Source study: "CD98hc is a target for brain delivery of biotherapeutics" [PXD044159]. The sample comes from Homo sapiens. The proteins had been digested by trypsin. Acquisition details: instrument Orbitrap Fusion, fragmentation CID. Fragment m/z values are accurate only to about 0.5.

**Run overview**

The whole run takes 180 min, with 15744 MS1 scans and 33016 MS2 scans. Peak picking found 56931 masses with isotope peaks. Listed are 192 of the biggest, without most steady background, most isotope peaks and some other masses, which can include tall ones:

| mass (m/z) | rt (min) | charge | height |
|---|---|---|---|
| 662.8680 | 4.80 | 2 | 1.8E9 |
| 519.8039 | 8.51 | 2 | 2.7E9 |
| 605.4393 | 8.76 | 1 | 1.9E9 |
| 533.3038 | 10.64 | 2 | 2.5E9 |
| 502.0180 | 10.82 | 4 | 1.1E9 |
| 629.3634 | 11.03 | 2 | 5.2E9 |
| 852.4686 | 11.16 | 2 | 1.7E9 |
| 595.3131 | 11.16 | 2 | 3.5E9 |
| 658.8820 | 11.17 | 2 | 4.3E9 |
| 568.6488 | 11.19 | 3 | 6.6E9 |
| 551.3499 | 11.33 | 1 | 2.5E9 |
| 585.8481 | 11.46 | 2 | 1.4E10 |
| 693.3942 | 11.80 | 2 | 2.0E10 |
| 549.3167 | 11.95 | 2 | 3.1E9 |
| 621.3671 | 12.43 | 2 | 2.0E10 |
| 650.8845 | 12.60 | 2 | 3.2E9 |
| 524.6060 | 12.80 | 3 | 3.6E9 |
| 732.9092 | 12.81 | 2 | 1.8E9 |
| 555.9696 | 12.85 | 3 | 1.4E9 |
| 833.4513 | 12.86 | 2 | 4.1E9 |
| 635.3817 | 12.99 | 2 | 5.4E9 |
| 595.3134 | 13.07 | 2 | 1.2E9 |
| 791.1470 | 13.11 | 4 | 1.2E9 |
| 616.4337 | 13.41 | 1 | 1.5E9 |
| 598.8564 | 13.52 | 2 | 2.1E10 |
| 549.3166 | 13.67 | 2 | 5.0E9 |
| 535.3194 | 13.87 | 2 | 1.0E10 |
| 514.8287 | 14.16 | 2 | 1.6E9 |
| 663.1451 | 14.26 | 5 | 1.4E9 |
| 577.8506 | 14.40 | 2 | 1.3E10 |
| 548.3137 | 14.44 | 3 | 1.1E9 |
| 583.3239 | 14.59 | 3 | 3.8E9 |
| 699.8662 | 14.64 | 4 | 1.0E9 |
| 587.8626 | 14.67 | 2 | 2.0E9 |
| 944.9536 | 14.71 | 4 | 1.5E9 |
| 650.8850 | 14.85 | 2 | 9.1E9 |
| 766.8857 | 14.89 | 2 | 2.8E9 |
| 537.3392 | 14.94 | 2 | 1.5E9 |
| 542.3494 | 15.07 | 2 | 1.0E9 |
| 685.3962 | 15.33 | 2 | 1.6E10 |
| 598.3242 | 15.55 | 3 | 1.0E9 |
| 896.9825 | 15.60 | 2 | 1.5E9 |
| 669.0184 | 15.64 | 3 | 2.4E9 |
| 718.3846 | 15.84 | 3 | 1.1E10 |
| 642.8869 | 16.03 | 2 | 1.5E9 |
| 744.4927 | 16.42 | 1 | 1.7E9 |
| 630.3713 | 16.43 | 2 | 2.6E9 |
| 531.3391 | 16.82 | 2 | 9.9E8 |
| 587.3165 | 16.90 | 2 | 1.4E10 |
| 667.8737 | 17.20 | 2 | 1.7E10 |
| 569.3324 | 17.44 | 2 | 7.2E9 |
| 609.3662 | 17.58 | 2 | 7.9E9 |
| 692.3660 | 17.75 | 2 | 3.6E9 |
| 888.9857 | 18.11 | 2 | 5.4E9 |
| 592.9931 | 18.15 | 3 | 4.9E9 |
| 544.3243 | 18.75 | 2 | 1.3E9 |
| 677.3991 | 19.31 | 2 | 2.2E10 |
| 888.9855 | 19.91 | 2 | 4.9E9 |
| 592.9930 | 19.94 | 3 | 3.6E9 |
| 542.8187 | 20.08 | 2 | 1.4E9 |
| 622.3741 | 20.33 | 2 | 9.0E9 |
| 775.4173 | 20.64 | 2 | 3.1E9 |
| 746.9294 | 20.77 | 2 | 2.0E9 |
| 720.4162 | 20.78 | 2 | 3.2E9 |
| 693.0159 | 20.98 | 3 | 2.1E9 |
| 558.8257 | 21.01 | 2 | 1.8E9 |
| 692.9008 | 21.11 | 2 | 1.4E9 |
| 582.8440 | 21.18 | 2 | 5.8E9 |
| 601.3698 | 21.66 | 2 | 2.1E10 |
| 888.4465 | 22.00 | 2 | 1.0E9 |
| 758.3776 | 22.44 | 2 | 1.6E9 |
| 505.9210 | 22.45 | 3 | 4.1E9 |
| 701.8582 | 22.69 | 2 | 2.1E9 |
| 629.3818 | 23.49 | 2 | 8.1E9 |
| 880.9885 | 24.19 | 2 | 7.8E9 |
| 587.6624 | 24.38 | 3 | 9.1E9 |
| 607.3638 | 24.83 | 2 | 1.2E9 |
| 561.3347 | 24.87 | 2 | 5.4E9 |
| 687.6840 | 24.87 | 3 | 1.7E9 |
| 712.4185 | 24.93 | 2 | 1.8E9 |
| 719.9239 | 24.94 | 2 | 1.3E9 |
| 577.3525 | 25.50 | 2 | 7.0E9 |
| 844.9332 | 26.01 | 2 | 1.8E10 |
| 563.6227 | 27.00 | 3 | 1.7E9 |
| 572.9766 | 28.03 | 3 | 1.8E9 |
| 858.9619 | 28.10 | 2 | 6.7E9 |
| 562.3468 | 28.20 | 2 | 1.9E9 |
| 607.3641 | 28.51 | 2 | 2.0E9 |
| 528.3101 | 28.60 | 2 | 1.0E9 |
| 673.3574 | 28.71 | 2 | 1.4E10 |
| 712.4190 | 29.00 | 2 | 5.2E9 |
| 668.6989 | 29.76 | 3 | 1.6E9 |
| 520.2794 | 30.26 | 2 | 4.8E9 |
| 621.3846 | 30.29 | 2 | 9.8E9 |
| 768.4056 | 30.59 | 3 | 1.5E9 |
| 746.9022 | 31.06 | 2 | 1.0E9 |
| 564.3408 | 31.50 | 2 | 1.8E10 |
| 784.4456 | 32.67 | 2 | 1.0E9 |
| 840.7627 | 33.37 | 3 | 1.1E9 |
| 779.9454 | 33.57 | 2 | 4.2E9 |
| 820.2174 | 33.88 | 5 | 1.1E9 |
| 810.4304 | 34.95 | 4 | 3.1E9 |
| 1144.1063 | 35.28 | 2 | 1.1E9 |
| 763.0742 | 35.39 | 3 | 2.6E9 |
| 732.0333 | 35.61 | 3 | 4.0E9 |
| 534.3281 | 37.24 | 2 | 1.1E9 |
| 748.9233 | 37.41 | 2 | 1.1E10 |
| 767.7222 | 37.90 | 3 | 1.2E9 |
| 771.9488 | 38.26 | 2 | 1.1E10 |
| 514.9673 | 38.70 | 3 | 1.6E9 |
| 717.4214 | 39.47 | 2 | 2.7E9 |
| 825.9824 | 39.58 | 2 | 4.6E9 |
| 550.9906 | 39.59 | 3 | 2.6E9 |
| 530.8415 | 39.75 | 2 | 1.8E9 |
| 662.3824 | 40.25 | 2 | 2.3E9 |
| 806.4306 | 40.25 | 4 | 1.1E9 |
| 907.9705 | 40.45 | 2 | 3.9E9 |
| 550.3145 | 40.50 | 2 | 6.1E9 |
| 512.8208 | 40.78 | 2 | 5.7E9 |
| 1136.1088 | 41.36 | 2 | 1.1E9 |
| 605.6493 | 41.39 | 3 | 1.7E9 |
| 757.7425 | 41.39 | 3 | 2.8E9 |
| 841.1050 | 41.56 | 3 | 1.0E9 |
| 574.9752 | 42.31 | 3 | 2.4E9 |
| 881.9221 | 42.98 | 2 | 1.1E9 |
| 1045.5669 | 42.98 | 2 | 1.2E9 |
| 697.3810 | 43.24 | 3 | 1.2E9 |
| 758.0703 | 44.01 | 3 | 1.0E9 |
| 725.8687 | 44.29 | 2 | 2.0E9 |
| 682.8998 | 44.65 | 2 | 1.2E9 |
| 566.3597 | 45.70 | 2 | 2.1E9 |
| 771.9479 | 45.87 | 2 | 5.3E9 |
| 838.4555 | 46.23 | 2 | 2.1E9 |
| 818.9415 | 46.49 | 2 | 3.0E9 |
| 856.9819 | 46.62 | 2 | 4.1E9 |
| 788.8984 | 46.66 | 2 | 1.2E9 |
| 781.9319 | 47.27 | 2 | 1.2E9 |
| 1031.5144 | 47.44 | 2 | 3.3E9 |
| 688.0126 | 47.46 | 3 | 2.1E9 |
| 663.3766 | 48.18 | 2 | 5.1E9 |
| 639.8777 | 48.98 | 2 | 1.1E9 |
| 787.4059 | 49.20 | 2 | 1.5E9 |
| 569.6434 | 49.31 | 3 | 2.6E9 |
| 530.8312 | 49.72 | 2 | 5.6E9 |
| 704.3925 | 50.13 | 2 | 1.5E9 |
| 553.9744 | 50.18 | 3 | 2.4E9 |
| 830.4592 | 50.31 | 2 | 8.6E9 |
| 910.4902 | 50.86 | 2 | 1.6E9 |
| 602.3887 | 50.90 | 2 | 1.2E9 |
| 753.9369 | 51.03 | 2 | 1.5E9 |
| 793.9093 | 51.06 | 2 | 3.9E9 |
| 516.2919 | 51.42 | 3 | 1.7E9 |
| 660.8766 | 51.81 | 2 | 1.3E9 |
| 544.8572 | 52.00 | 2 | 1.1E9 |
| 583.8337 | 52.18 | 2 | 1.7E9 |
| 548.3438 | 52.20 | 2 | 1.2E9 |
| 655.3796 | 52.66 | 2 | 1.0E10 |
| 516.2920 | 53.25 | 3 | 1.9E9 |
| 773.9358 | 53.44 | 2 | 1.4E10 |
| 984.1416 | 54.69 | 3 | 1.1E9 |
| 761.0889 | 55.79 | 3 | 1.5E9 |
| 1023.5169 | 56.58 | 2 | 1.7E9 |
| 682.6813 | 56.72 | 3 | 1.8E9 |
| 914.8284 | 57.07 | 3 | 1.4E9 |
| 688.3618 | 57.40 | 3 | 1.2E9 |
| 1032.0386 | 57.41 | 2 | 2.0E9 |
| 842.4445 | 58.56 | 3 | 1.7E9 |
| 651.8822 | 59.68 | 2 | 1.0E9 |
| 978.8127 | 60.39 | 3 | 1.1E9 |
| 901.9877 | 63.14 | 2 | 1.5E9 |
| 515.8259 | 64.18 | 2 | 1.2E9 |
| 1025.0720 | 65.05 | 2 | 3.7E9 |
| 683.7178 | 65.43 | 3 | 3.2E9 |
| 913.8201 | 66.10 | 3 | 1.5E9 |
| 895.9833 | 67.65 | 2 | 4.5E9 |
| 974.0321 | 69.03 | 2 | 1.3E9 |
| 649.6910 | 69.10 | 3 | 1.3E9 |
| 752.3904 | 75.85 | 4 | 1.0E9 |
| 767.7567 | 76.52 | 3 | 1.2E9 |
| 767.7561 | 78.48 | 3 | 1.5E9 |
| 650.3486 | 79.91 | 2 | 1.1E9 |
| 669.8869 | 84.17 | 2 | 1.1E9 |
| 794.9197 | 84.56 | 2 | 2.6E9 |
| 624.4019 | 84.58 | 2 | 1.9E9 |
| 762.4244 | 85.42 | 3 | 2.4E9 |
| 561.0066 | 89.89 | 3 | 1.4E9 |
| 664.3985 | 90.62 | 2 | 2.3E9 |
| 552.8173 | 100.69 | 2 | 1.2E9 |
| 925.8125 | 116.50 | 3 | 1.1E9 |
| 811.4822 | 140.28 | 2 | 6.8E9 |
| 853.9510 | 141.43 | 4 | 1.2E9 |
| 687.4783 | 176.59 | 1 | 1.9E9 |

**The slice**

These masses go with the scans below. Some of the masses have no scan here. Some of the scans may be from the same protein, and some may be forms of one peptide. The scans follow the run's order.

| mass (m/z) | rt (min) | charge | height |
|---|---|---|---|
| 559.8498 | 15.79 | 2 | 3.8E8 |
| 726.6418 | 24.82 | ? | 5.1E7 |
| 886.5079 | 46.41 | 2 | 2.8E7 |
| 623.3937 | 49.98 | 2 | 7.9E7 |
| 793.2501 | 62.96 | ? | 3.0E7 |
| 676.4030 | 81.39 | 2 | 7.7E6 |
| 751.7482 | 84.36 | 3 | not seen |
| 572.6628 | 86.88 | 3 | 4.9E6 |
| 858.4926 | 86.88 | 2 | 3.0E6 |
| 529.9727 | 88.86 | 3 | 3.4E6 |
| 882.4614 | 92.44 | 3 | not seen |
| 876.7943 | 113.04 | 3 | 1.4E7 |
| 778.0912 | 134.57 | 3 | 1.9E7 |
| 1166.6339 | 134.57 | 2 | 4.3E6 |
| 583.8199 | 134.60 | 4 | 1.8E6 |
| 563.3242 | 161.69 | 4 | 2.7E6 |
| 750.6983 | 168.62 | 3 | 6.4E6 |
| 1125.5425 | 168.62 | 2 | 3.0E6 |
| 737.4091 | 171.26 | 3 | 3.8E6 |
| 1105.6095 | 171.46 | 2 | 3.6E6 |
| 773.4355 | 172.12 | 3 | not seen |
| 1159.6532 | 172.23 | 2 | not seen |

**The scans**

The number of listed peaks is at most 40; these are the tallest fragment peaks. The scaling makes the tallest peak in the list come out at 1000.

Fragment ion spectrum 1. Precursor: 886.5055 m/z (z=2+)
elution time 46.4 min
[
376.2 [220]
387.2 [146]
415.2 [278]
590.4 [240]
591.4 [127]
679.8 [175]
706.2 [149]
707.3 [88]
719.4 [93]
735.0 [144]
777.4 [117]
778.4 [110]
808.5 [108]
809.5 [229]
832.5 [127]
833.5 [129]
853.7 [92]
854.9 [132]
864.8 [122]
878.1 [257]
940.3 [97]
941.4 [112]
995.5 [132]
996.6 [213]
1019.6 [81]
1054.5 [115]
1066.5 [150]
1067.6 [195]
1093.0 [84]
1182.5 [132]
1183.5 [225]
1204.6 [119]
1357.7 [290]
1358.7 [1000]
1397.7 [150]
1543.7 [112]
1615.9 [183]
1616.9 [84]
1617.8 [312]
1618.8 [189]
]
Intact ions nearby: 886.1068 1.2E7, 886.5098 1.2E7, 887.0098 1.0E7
Rank 1: [+229.1629]-GQPGHAYLETLK[+229.1629]
Probability: 99%
Alternatives: nothing close
Source protein: Utrophin (UTRN, P46939)
Identified fragments:
  1357.7 y(10)+
  415.2 b(2)+
  590.4 y(3)+
  376.2 y(1)+
  1066.5 y(7)+
  706.2 b(5)+
  387.2 a(2)+
  1182.5 b(9)+
  995.5 y(6)+
  832.5 y(5)+
  777.4 b(6)+
  940.3 b(7)+
  719.4 y(4)+
  707.3 b(5)+ iso1

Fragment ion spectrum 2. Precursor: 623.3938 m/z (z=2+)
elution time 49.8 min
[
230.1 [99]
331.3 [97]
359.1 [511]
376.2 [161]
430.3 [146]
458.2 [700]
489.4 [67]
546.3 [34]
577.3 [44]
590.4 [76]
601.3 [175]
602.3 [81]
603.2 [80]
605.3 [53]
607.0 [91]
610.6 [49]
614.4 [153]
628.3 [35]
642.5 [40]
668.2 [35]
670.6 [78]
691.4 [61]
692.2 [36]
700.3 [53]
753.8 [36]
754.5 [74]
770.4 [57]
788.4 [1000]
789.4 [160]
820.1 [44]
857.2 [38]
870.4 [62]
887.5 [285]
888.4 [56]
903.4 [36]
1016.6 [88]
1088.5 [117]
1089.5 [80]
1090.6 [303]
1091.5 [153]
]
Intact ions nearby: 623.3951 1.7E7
Rank 1: [+229.1629]-EVPTTLK[+229.1629]
Probability: 99%
Alternatives: nothing close
Source protein: Utrophin (UTRN, P46939)
Identified fragments:
  788.4 y(5)+
  458.2 b(2)+
  359.1 b(1)+
  887.5 y(6)+
  376.2 y(1)+
  789.4 y(5)+ iso1
  614.4 parent-H2O++
  430.3 a(2)+
  331.3 a(1)+
  590.4 y(3)+
  489.4 y(2)+
  691.4 y(4)+
  770.4 y(5)-H2O+
  888.4 y(6)+ iso1
  628.3 a(4)+

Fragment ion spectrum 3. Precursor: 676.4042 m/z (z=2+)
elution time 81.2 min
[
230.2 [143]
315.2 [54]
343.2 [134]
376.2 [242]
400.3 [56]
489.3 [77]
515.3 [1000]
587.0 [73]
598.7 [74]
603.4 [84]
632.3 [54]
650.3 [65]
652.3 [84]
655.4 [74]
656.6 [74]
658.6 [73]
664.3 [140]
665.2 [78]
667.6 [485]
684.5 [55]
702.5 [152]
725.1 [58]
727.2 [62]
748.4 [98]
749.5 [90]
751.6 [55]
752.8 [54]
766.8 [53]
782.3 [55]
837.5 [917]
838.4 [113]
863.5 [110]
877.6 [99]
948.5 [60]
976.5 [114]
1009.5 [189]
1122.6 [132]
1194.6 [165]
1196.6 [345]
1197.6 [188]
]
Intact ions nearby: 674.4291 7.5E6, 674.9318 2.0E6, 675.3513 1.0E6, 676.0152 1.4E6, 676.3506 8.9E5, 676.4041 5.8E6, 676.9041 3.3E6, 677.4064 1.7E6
Rank 1: [+229.1629]-LGDYANLK[+229.1629]
Probability: 99%
Alternatives: nothing close
Source protein: Spectrin alpha chain, erythrocytic 1 (SPTA1, P02549)
Identified fragments:
  515.3 b(3)+
  837.5 y(5)+
  667.6 parent-H2O++
  376.2 y(1)+
  1009.5 y(7)+
  343.2 b(1)+
  976.5 b(7)+
  838.4 y(5)+ iso1
  863.5 b(6)+
  603.4 y(3)+
  489.3 y(2)+
  650.3 a(4)+
  948.5 a(7)+
  400.3 b(2)+
  315.2 a(1)+

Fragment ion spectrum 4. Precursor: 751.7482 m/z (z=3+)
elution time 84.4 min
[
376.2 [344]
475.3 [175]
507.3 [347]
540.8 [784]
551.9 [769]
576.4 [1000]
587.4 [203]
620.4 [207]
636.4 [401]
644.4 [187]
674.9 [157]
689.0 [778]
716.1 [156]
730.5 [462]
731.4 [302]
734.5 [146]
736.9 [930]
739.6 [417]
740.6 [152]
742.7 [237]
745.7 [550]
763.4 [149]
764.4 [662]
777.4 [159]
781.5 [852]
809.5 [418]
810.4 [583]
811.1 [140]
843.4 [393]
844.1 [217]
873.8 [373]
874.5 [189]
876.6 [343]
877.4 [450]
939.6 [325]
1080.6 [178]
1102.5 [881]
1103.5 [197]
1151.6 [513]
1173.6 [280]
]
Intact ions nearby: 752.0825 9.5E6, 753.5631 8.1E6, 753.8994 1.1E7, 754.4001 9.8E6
Rank 1: [+229.1629]-LTLSHPSDAPQIQEMK[+229.1629]
Probability: 99%
Alternatives: nothing close
Source protein: Spectrin alpha chain, erythrocytic 1 (SPTA1, P02549)
Identified fragments:
  576.4 b(9)++
  736.9 y(11)++
  1102.5 y(7)+
  781.5 b(5)+
  540.8 b(8)++
  689.0 b(11)++
  551.9 y(7)++
  764.4 y(4)+
  1151.6 b(9)+
  877.4 y(5)+
  809.5 b(13)++
  636.4 y(3)+
  873.8 b(14)++
  507.3 y(2)+
  376.2 y(1)+
  939.6 b(15)++
  1173.6 y(8)+
  587.4 y(8)++
  1103.5 y(7)+ iso1
  644.4 b(4)+
  1080.6 b(8)+
  763.4 b(5)-H2O+

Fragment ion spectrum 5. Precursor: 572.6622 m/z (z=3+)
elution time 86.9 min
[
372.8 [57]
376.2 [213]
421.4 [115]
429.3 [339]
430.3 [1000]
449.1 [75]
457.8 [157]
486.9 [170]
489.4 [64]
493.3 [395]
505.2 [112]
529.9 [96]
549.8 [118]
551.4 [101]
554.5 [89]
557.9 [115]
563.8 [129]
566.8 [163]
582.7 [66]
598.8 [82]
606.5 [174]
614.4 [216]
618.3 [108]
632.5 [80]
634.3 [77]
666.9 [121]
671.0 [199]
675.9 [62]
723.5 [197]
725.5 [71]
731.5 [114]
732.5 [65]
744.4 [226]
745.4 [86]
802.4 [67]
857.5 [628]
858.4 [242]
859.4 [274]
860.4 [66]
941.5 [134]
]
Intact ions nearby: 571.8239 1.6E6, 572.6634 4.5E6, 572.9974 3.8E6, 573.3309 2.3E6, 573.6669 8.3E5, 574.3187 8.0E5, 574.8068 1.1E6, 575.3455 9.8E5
Rank 1: [+229.1629]-AIMAQLPQEEK[+229.1629]
Probability: 99%
Alternatives: nothing close
Source protein: Catenin alpha-2 (CTNNA2, P26232)
Identified fragments:
  430.3 y(5)++
  857.5 b(6)+
  429.3 b(6)++
  859.4 y(5)+
  858.4 b(6)+ iso1
  744.4 b(5)+
  376.2 y(1)+
  671.0 b(10)++
  606.5 b(9)++
  486.9 y(6)++
  566.8 parent-H2O+++
  421.4 y(5)-H2O++
  505.2 y(2)+
  745.4 b(5)+ iso1
  634.3 y(3)+
  860.4 y(5)+ iso1
  372.8 b(5)++

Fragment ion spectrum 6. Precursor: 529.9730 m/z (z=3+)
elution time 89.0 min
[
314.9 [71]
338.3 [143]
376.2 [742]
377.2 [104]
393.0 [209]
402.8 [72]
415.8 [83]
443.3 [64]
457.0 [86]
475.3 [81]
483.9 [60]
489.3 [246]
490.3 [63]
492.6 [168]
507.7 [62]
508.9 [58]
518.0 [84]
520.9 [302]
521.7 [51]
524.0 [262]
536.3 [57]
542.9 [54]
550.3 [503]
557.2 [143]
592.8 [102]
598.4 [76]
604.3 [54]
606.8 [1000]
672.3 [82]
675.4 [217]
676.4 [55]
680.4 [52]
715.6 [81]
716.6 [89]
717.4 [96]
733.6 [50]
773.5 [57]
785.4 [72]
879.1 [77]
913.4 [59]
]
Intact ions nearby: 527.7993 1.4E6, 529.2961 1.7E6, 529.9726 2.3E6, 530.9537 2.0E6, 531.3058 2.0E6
Rank 1: RDVTEAIQWIK[+229.1629]
Probability: 99%
Alternatives: nothing close
Source protein: Spectrin alpha chain, erythrocytic 1 (SPTA1, P02549)
Identified fragments:
  606.8 b(10)++
  376.2 y(1)+
  550.3 b(9)++
  524.0 parent-H2O+++
  489.3 y(2)+
  675.4 y(3)+
  393.0 b(7)++
  338.3 y(3)++
  377.2 y(1)+ iso1
  716.6 y(10)++
  457.0 b(8)++
  672.3 b(6)+
  785.4 b(7)+
  490.3 y(2)+ iso1
  913.4 b(8)+
  676.4 y(3)+ iso1

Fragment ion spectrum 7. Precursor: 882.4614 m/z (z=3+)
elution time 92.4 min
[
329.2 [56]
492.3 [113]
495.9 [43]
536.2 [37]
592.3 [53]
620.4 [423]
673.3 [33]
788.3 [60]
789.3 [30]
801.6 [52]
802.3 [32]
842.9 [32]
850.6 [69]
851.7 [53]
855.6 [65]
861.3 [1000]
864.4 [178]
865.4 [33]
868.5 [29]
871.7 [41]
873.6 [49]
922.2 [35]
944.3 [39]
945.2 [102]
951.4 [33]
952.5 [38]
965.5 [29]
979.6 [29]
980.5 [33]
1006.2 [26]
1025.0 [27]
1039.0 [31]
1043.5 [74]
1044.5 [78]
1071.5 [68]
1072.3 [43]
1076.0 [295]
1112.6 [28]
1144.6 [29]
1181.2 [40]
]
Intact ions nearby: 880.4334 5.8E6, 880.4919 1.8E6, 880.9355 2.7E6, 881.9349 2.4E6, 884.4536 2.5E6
Rank 1: [+229.1629]-QM[+15.9949]PIGGDVPALQLQYDHC[+57.0215]K[+229.1629] at M+1
Probability: 60%
Alternatives: nothing close
Source protein: Utrophin (UTRN, P46939), if the peptide is right
Identified fragments:
  1043.5 b(8)+
  788.3 y(4)+
  536.2 y(2)+
  673.3 y(3)+
  951.4 y(5)+
  789.3 y(4)+ iso1
  965.5 y(15)++

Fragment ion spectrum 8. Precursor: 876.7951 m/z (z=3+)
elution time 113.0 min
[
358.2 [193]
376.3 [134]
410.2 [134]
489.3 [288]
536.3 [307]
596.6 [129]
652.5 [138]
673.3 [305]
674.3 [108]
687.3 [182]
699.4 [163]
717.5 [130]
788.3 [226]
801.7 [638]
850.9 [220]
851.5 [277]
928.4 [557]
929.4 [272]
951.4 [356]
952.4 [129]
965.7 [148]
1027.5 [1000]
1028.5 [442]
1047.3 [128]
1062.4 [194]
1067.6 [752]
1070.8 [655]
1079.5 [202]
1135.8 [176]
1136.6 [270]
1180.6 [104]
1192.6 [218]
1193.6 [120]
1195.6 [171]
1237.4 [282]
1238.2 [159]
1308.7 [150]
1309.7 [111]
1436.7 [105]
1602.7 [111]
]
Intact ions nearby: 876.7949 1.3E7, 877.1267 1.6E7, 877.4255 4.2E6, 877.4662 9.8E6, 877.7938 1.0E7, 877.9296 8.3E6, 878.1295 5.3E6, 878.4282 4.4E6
Rank 1: [+229.1629]-QMPIGGDVPALQLQYDHC[+57.0215]K[+229.1629]
Probability: 99%
Alternatives: nothing close
Source protein: Utrophin (UTRN, P46939)
Identified fragments:
  1027.5 b(8)+
  1070.8 y(17)++
  801.7 y(11)++
  928.4 b(7)+
  1028.5 b(8)+ iso1
  951.4 y(5)+
  536.3 y(2)+
  673.3 y(3)+
  489.3 b(2)+
  929.4 b(7)+ iso1
  788.3 y(4)+
  850.9 y(12)++
  1192.6 y(7)+
  1079.5 y(6)+
  1062.4 y(6)-NH3+
  358.2 b(1)+
  1195.6 b(10)+
  699.4 b(4)+
  1308.7 b(11)+
  965.7 y(15)++
  376.3 y(1)+
  717.5 y(9)++
  952.4 y(5)+ iso1
  1047.3 b(17)++
  1193.6 y(7)+ iso1
  1309.7 b(11)+ iso1
  674.3 y(3)+ iso1
  1436.7 b(12)+

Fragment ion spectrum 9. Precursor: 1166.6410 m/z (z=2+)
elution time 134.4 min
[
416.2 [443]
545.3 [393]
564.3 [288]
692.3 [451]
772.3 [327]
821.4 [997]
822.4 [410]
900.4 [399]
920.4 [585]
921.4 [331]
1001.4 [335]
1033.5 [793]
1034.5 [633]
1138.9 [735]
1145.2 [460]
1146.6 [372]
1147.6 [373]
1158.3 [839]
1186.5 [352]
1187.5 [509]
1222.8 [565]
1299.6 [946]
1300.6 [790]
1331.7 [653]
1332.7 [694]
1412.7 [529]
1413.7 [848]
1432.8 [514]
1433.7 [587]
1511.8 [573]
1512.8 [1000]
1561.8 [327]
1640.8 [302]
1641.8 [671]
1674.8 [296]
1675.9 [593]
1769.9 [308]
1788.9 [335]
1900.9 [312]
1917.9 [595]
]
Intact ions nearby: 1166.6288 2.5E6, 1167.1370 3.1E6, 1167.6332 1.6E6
Rank 1: [+229.1629]-ADELNQTGQILVEQMGK[+229.1629]
Probability: 90%
Alternatives: nothing close
Source protein: Utrophin (UTRN, P46939)
Identified fragments:
  821.4 y(5)+
  1299.6 b(10)+
  1033.5 y(7)+
  1300.6 b(10)+ iso1
  1331.7 y(10)+
  1034.5 y(7)+ iso1
  920.4 y(6)+
  1511.8 b(12)+
  1412.7 b(11)+
  1432.8 y(11)+
  692.3 y(4)+
  416.2 b(2)+
  822.4 y(5)+ iso1
  900.4 b(6)+
  545.3 b(3)+
  1146.6 y(8)+
  1186.5 b(9)+
  1001.4 b(7)+
  921.4 y(6)+ iso1
  772.3 b(5)+
  1640.8 b(13)+
  1674.8 y(13)+
  564.3 y(3)+

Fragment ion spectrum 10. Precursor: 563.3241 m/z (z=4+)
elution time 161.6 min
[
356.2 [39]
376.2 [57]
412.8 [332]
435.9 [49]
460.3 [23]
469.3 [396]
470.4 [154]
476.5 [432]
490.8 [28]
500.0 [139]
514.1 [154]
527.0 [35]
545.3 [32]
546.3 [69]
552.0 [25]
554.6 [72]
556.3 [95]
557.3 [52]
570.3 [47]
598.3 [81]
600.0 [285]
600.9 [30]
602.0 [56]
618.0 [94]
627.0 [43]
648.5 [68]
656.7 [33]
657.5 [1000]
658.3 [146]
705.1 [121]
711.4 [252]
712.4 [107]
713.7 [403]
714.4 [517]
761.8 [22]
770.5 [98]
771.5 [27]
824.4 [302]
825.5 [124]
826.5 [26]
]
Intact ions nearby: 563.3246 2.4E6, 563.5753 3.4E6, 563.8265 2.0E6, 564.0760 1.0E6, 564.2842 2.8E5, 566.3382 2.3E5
Rank 1: [+229.1629]-PVGDLLIDSLQDHIEK[+229.1629]
Probability: 85%
Alternatives: [+229.1629]-PVGDLLIDSLQDHLEK[+229.1629] (confidence 15%)
The I/L forms fit the peaks equally well.
Source protein: Utrophin (UTRN, P46939) (or a close relative)
Identified fragments (top candidate):
  657.5 y(9)++
  476.5 y(10)+++
  713.7 y(10)++
  469.3 b(7)++
  412.8 b(6)++
  824.4 b(6)+
  600.0 y(8)++
  711.4 b(5)+
  514.1 y(11)+++
  500.0 y(6)++
  825.5 b(6)+ iso1
  712.4 b(5)+ iso1
  770.5 y(11)++
  556.3 y(7)++
  618.0 b(10)-H2O++
  598.3 b(4)+
  376.2 y(1)+
  627.0 b(10)++
  527.0 b(8)++

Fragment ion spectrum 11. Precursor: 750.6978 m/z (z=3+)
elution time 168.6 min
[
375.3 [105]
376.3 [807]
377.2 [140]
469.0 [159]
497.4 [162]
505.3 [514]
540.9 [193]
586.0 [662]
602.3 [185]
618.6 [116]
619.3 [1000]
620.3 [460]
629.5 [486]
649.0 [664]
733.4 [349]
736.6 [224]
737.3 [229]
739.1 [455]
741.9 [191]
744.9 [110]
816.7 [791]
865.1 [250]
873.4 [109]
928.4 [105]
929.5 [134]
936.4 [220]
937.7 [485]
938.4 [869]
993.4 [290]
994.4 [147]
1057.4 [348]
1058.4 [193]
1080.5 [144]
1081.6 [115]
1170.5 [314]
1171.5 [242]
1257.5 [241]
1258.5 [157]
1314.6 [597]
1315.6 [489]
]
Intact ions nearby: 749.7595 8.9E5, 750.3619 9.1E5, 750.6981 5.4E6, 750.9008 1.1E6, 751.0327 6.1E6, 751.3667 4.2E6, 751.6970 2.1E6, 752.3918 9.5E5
Rank 1: [+229.1629]-FSSDFDELSGWMNEK[+229.1629]
Probability: 99%
Alternatives: nothing close
Source protein: Spectrin alpha chain, erythrocytic 1 (SPTA1, P02549)
Identified fragments:
  619.3 y(3)+
  376.3 y(1)+
  816.7 b(12)++
  649.0 b(10)-H2O++
  586.0 b(8)++
  1314.6 b(10)+
  505.3 y(2)+
  1315.6 b(10)+ iso1
  629.5 b(9)++
  937.7 y(14)++ or b(14)++
  620.3 y(3)+ iso1
  1057.4 b(7)+
  1170.5 b(8)+
  993.4 y(6)+
  1171.5 b(8)+ iso1
  1257.5 b(9)+
  936.4 y(5)+
  1058.4 b(7)+ iso1
  540.9 y(7)++
  741.9 b(11)-H2O++
  602.3 y(3)-NH3+
  497.4 y(6)++
  469.0 y(5)++
  1258.5 b(9)+ iso1
  994.4 y(6)+ iso1
  1080.5 y(7)+
  1081.6 y(7)+ iso1
  744.9 parent-H2O+++
  873.4 b(13)++
  928.4 b(6)+

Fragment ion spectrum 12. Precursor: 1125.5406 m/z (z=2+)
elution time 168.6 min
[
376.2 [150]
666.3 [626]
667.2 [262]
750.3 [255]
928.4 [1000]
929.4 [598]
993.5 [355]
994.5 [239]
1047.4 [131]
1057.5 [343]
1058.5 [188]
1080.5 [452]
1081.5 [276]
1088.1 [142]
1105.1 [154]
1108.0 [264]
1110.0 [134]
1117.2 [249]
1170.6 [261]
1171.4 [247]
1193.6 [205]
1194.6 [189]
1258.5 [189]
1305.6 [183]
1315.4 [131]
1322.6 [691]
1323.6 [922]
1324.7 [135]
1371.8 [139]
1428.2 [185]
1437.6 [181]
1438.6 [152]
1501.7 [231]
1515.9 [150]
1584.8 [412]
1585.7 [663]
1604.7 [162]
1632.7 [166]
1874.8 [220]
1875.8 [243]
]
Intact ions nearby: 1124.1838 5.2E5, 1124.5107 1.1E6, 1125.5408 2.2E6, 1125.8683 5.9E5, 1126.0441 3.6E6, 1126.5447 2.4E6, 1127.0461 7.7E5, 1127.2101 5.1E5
Same neutral mass as scan 11, at another charge and at about the same time. Recurring here: scan 11's b(6)+, b(7)+, b(8)+, y(1)+, y(6)+ and y(7)+.
Rank 1: [+229.1629]-FSSDFDELSGWMNEK[+229.1629]
Probability: 99%
Alternatives: nothing close
Source protein: Spectrin alpha chain, erythrocytic 1 (SPTA1, P02549)
Identified fragments:
  928.4 b(6)+
  1322.6 y(9)+
  666.3 b(4)+
  929.4 b(6)+ iso1
  1080.5 y(7)+
  1584.8 y(11)+
  993.5 y(6)+
  1057.5 b(7)+
  1081.5 y(7)+ iso1
  667.2 b(4)+ iso1
  1170.6 b(8)+
  750.3 y(4)+
  1875.8 b(14)+ iso1
  994.5 y(6)+ iso1
  1874.8 b(14)+
  1193.6 y(8)+
  1194.6 y(8)+ iso1
  1058.5 b(7)+ iso1
  1305.6 y(9)-NH3+
  1437.6 y(10)+
  1438.6 y(10)+ iso1
  376.2 y(1)+

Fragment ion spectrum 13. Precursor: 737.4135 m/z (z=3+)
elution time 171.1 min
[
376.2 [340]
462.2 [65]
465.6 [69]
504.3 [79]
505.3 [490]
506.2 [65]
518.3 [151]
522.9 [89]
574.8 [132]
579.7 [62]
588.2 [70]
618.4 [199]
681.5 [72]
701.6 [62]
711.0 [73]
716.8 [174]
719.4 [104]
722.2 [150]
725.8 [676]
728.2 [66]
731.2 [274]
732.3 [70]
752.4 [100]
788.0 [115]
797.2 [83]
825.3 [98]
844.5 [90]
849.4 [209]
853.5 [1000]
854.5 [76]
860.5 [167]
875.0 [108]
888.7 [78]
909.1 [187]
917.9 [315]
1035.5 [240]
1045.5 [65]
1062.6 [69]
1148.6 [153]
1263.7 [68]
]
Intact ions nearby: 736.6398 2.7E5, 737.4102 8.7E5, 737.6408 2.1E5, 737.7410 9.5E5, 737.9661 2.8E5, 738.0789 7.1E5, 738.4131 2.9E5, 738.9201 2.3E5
Rank 1: [+229.1629]-YLETLWLDNTNLEK[+229.1629]
Probability: 90%
Alternatives: nothing close
Source protein: Chondroadherin (CHAD, O15335)
Identified fragments:
  853.5 b(12)++
  505.3 y(2)+
  376.2 y(1)+
  917.9 b(13)++
  1035.5 b(6)+
  849.4 b(5)+
  618.4 y(3)+
  1148.6 b(7)+
  518.3 b(6)++
  574.8 b(7)++
  788.0 b(11)-H2O++
  719.4 b(4)-NH3+
  844.5 b(12)-H2O++ or y(12)-NH3++
  522.9 y(7)-H2O++
  797.2 b(11)++
  681.5 y(9)++
  588.2 y(8)++
  1062.6 y(7)+
  1263.7 b(8)+
  1045.5 y(7)-NH3+

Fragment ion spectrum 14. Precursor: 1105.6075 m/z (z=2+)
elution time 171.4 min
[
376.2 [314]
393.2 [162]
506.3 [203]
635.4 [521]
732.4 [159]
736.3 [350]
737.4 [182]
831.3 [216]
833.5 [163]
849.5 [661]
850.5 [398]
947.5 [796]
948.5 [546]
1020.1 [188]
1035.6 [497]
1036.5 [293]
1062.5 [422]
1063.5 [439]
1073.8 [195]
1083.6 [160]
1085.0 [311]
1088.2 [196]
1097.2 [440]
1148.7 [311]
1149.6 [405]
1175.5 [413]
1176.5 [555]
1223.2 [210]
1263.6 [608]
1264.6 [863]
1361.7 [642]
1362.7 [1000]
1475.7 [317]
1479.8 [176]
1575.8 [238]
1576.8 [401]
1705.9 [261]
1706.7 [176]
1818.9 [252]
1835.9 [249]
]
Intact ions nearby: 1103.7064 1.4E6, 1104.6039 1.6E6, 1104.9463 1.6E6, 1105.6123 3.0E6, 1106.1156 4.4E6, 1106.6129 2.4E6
Same neutral mass as scan 13, in a different charge state and at about the same time. Shared peaks include scan 13's b(5)+, b(6)+, b(7)+, b(8)+, y(1)+ and y(7)+.
Rank 1: [+229.1629]-YLETLWLDNTNLEK[+229.1629]
Probability: 99%
Alternatives: nothing close
Source protein: Chondroadherin (CHAD, O15335)
Identified fragments:
  947.5 y(6)+
  849.5 b(5)+
  1361.7 y(9)+
  1263.6 b(8)+
  948.5 y(6)+ iso1
  635.4 b(3)+
  1035.6 b(6)+
  1062.5 y(7)+
  1175.5 y(8)+
  850.5 b(5)+ iso1
  736.3 b(4)+
  376.2 y(1)+
  1148.7 b(7)+
  1036.5 b(6)+ iso1
  1705.9 b(12)+
  1575.8 y(11)+
  506.3 b(2)+
  737.4 b(4)+ iso1
  1706.7 b(12)+ iso1
  833.5 y(5)+
  393.2 b(1)+
  732.4 y(4)+

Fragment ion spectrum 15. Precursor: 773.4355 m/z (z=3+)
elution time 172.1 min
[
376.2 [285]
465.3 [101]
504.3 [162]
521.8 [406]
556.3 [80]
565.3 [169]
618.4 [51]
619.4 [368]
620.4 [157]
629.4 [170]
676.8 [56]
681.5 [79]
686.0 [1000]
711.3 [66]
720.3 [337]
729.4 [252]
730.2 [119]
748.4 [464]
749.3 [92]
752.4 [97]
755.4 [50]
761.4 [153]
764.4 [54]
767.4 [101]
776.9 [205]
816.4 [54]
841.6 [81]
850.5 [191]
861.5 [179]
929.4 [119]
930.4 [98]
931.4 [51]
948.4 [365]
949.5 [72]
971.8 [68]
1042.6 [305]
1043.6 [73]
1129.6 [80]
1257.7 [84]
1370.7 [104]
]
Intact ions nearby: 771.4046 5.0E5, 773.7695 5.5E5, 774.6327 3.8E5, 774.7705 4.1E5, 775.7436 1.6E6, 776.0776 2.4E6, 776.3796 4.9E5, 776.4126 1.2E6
Rank 1: [+229.1629]-AELGTDLLSQLSLEDQK[+229.1629]
Probability: 99%
Alternatives: nothing close
Source protein: Structural maintenance of chromosomes protein 3 (SMC3, Q9UQE7)
Identified fragments:
  686.0 b(11)++
  748.4 y(4)+
  521.8 b(8)++
  619.4 y(3)+
  948.4 y(6)+
  720.3 b(12)-H2O++
  1042.6 b(8)+
  376.2 y(1)+
  729.4 b(12)++
  776.9 b(13)-H2O++
  850.5 b(14)++
  861.5 y(5)+
  629.4 b(10)++
  565.3 b(9)++
  504.3 y(2)+
  620.4 y(3)+ iso1
  929.4 b(7)+
  1370.7 b(11)+
  767.4 parent-H2O+++
  465.3 b(7)++
  752.4 y(11)++
  749.3 y(4)+ iso1
  1257.7 b(10)+
  841.6 b(14)-H2O++
  556.3 b(9)-H2O++
  1129.6 b(9)+
  949.5 y(6)+ iso1
  971.8 b(16)++
  676.8 b(11)-H2O++
  816.4 b(6)+

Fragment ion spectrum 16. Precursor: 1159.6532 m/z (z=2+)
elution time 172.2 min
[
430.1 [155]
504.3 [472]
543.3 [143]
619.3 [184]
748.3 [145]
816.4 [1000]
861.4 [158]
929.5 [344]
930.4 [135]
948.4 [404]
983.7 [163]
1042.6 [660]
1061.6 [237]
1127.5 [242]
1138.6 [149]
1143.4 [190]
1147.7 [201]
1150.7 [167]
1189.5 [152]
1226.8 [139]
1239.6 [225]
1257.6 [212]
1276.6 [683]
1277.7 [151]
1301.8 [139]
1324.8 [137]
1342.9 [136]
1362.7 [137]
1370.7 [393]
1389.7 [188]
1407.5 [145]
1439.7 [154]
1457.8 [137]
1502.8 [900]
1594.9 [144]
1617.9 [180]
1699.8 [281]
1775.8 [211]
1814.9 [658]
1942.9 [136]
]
The same neutral mass as scan 15, at another charge and at about the same time. Shared peaks include that scan's b(8)+, b(10)+, b(11)+, y(2)+, y(3)+, y(4)+, y(5)+ and y(6)+.
Rank 1: [+229.1629]-AELGTDLLSQLSLEDQK[+229.1629]
Probability: 90%
Alternatives: nothing close
Source protein: Structural maintenance of chromosomes protein 3 (SMC3, Q9UQE7)
Identified fragments:
  816.4 b(6)+
  1502.8 y(11)+
  1276.6 y(9)+
  1042.6 b(8)+
  1814.9 b(15)+
  504.3 y(2)+
  948.4 y(6)+
  1370.7 b(11)+
  929.5 b(7)+
  1699.8 b(14)+
  1061.6 y(7)+
  1239.6 b(10)-H2O+
  1257.6 b(10)+
  1775.8 y(14)+
  1389.7 y(10)+
  619.3 y(3)+
  1617.9 y(12)+
  1150.7 parent-H2O++
  861.4 y(5)+
  430.1 b(2)+
  1439.7 b(12)-H2O+
  1189.5 y(8)+
  1277.7 y(9)+ iso1
  748.3 y(4)+
  543.3 b(3)+
  1457.8 b(12)+
  1942.9 b(16)+

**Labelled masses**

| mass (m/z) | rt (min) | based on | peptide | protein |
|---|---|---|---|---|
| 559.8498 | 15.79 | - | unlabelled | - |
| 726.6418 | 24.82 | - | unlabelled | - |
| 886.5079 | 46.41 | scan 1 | [+229.1629]-GQPGHAYLETLK[+229.1629] | UTRN |
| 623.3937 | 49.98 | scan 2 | [+229.1629]-EVPTTLK[+229.1629] | UTRN |
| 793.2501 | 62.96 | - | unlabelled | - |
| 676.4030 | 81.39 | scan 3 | [+229.1629]-LGDYANLK[+229.1629] | SPTA1 |
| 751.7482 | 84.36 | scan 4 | [+229.1629]-LTLSHPSDAPQIQEMK[+229.1629] | SPTA1 |
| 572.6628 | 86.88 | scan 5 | [+229.1629]-AIMAQLPQEEK[+229.1629] | CTNNA2 |
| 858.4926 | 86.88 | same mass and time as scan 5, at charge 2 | [+229.1629]-AIMAQLPQEEK[+229.1629] | CTNNA2 |
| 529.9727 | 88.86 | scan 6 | RDVTEAIQWIK[+229.1629] | SPTA1 |
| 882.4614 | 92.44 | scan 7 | [+229.1629]-QM[+15.9949]PIGGDVPALQLQYDHC[+57.0215]K[+229.1629] at M+1 (uncertain) | UTRN, if the peptide is right |
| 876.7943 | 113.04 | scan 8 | [+229.1629]-QMPIGGDVPALQLQYDHC[+57.0215]K[+229.1629] | UTRN |
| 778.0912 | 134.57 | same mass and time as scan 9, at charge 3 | [+229.1629]-ADELNQTGQILVEQMGK[+229.1629] | UTRN |
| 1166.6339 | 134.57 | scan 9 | [+229.1629]-ADELNQTGQILVEQMGK[+229.1629] | UTRN |
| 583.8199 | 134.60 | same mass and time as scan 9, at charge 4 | [+229.1629]-ADELNQTGQILVEQMGK[+229.1629] | UTRN |
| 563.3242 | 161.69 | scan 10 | [+229.1629]-PVGDLLIDSLQDHIEK[+229.1629] | UTRN (or a close relative) |
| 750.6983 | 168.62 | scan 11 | [+229.1629]-FSSDFDELSGWMNEK[+229.1629] | SPTA1 |
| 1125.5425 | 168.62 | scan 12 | [+229.1629]-FSSDFDELSGWMNEK[+229.1629] | SPTA1 |
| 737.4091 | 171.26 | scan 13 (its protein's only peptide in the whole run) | [+229.1629]-YLETLWLDNTNLEK[+229.1629] | CHAD (rests on one peptide) |
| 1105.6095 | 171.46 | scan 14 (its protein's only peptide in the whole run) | [+229.1629]-YLETLWLDNTNLEK[+229.1629] | CHAD (rests on one peptide) |
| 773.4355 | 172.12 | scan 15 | [+229.1629]-AELGTDLLSQLSLEDQK[+229.1629] | SMC3 |
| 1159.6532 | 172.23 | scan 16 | [+229.1629]-AELGTDLLSQLSLEDQK[+229.1629] | SMC3 |

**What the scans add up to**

- Scans 1, 2, 8, 9 and 10: 5 peptides of Utrophin (UTRN, P46939). These scans cover residues 745-761, 906-917, 2177-2183, 2585-2603 and 2719-2734 of its 3433 residues. 1 of the peptides could also come from a close relative. Scan 7 may belong here too.
- Scans 3, 4, 6, 11 and 12: 4 peptides of Spectrin alpha chain, erythrocytic 1 (SPTA1, P02549). These scans cover residues 271-281, 330-345, 375-389 and 1496-1503 of its 2419 residues.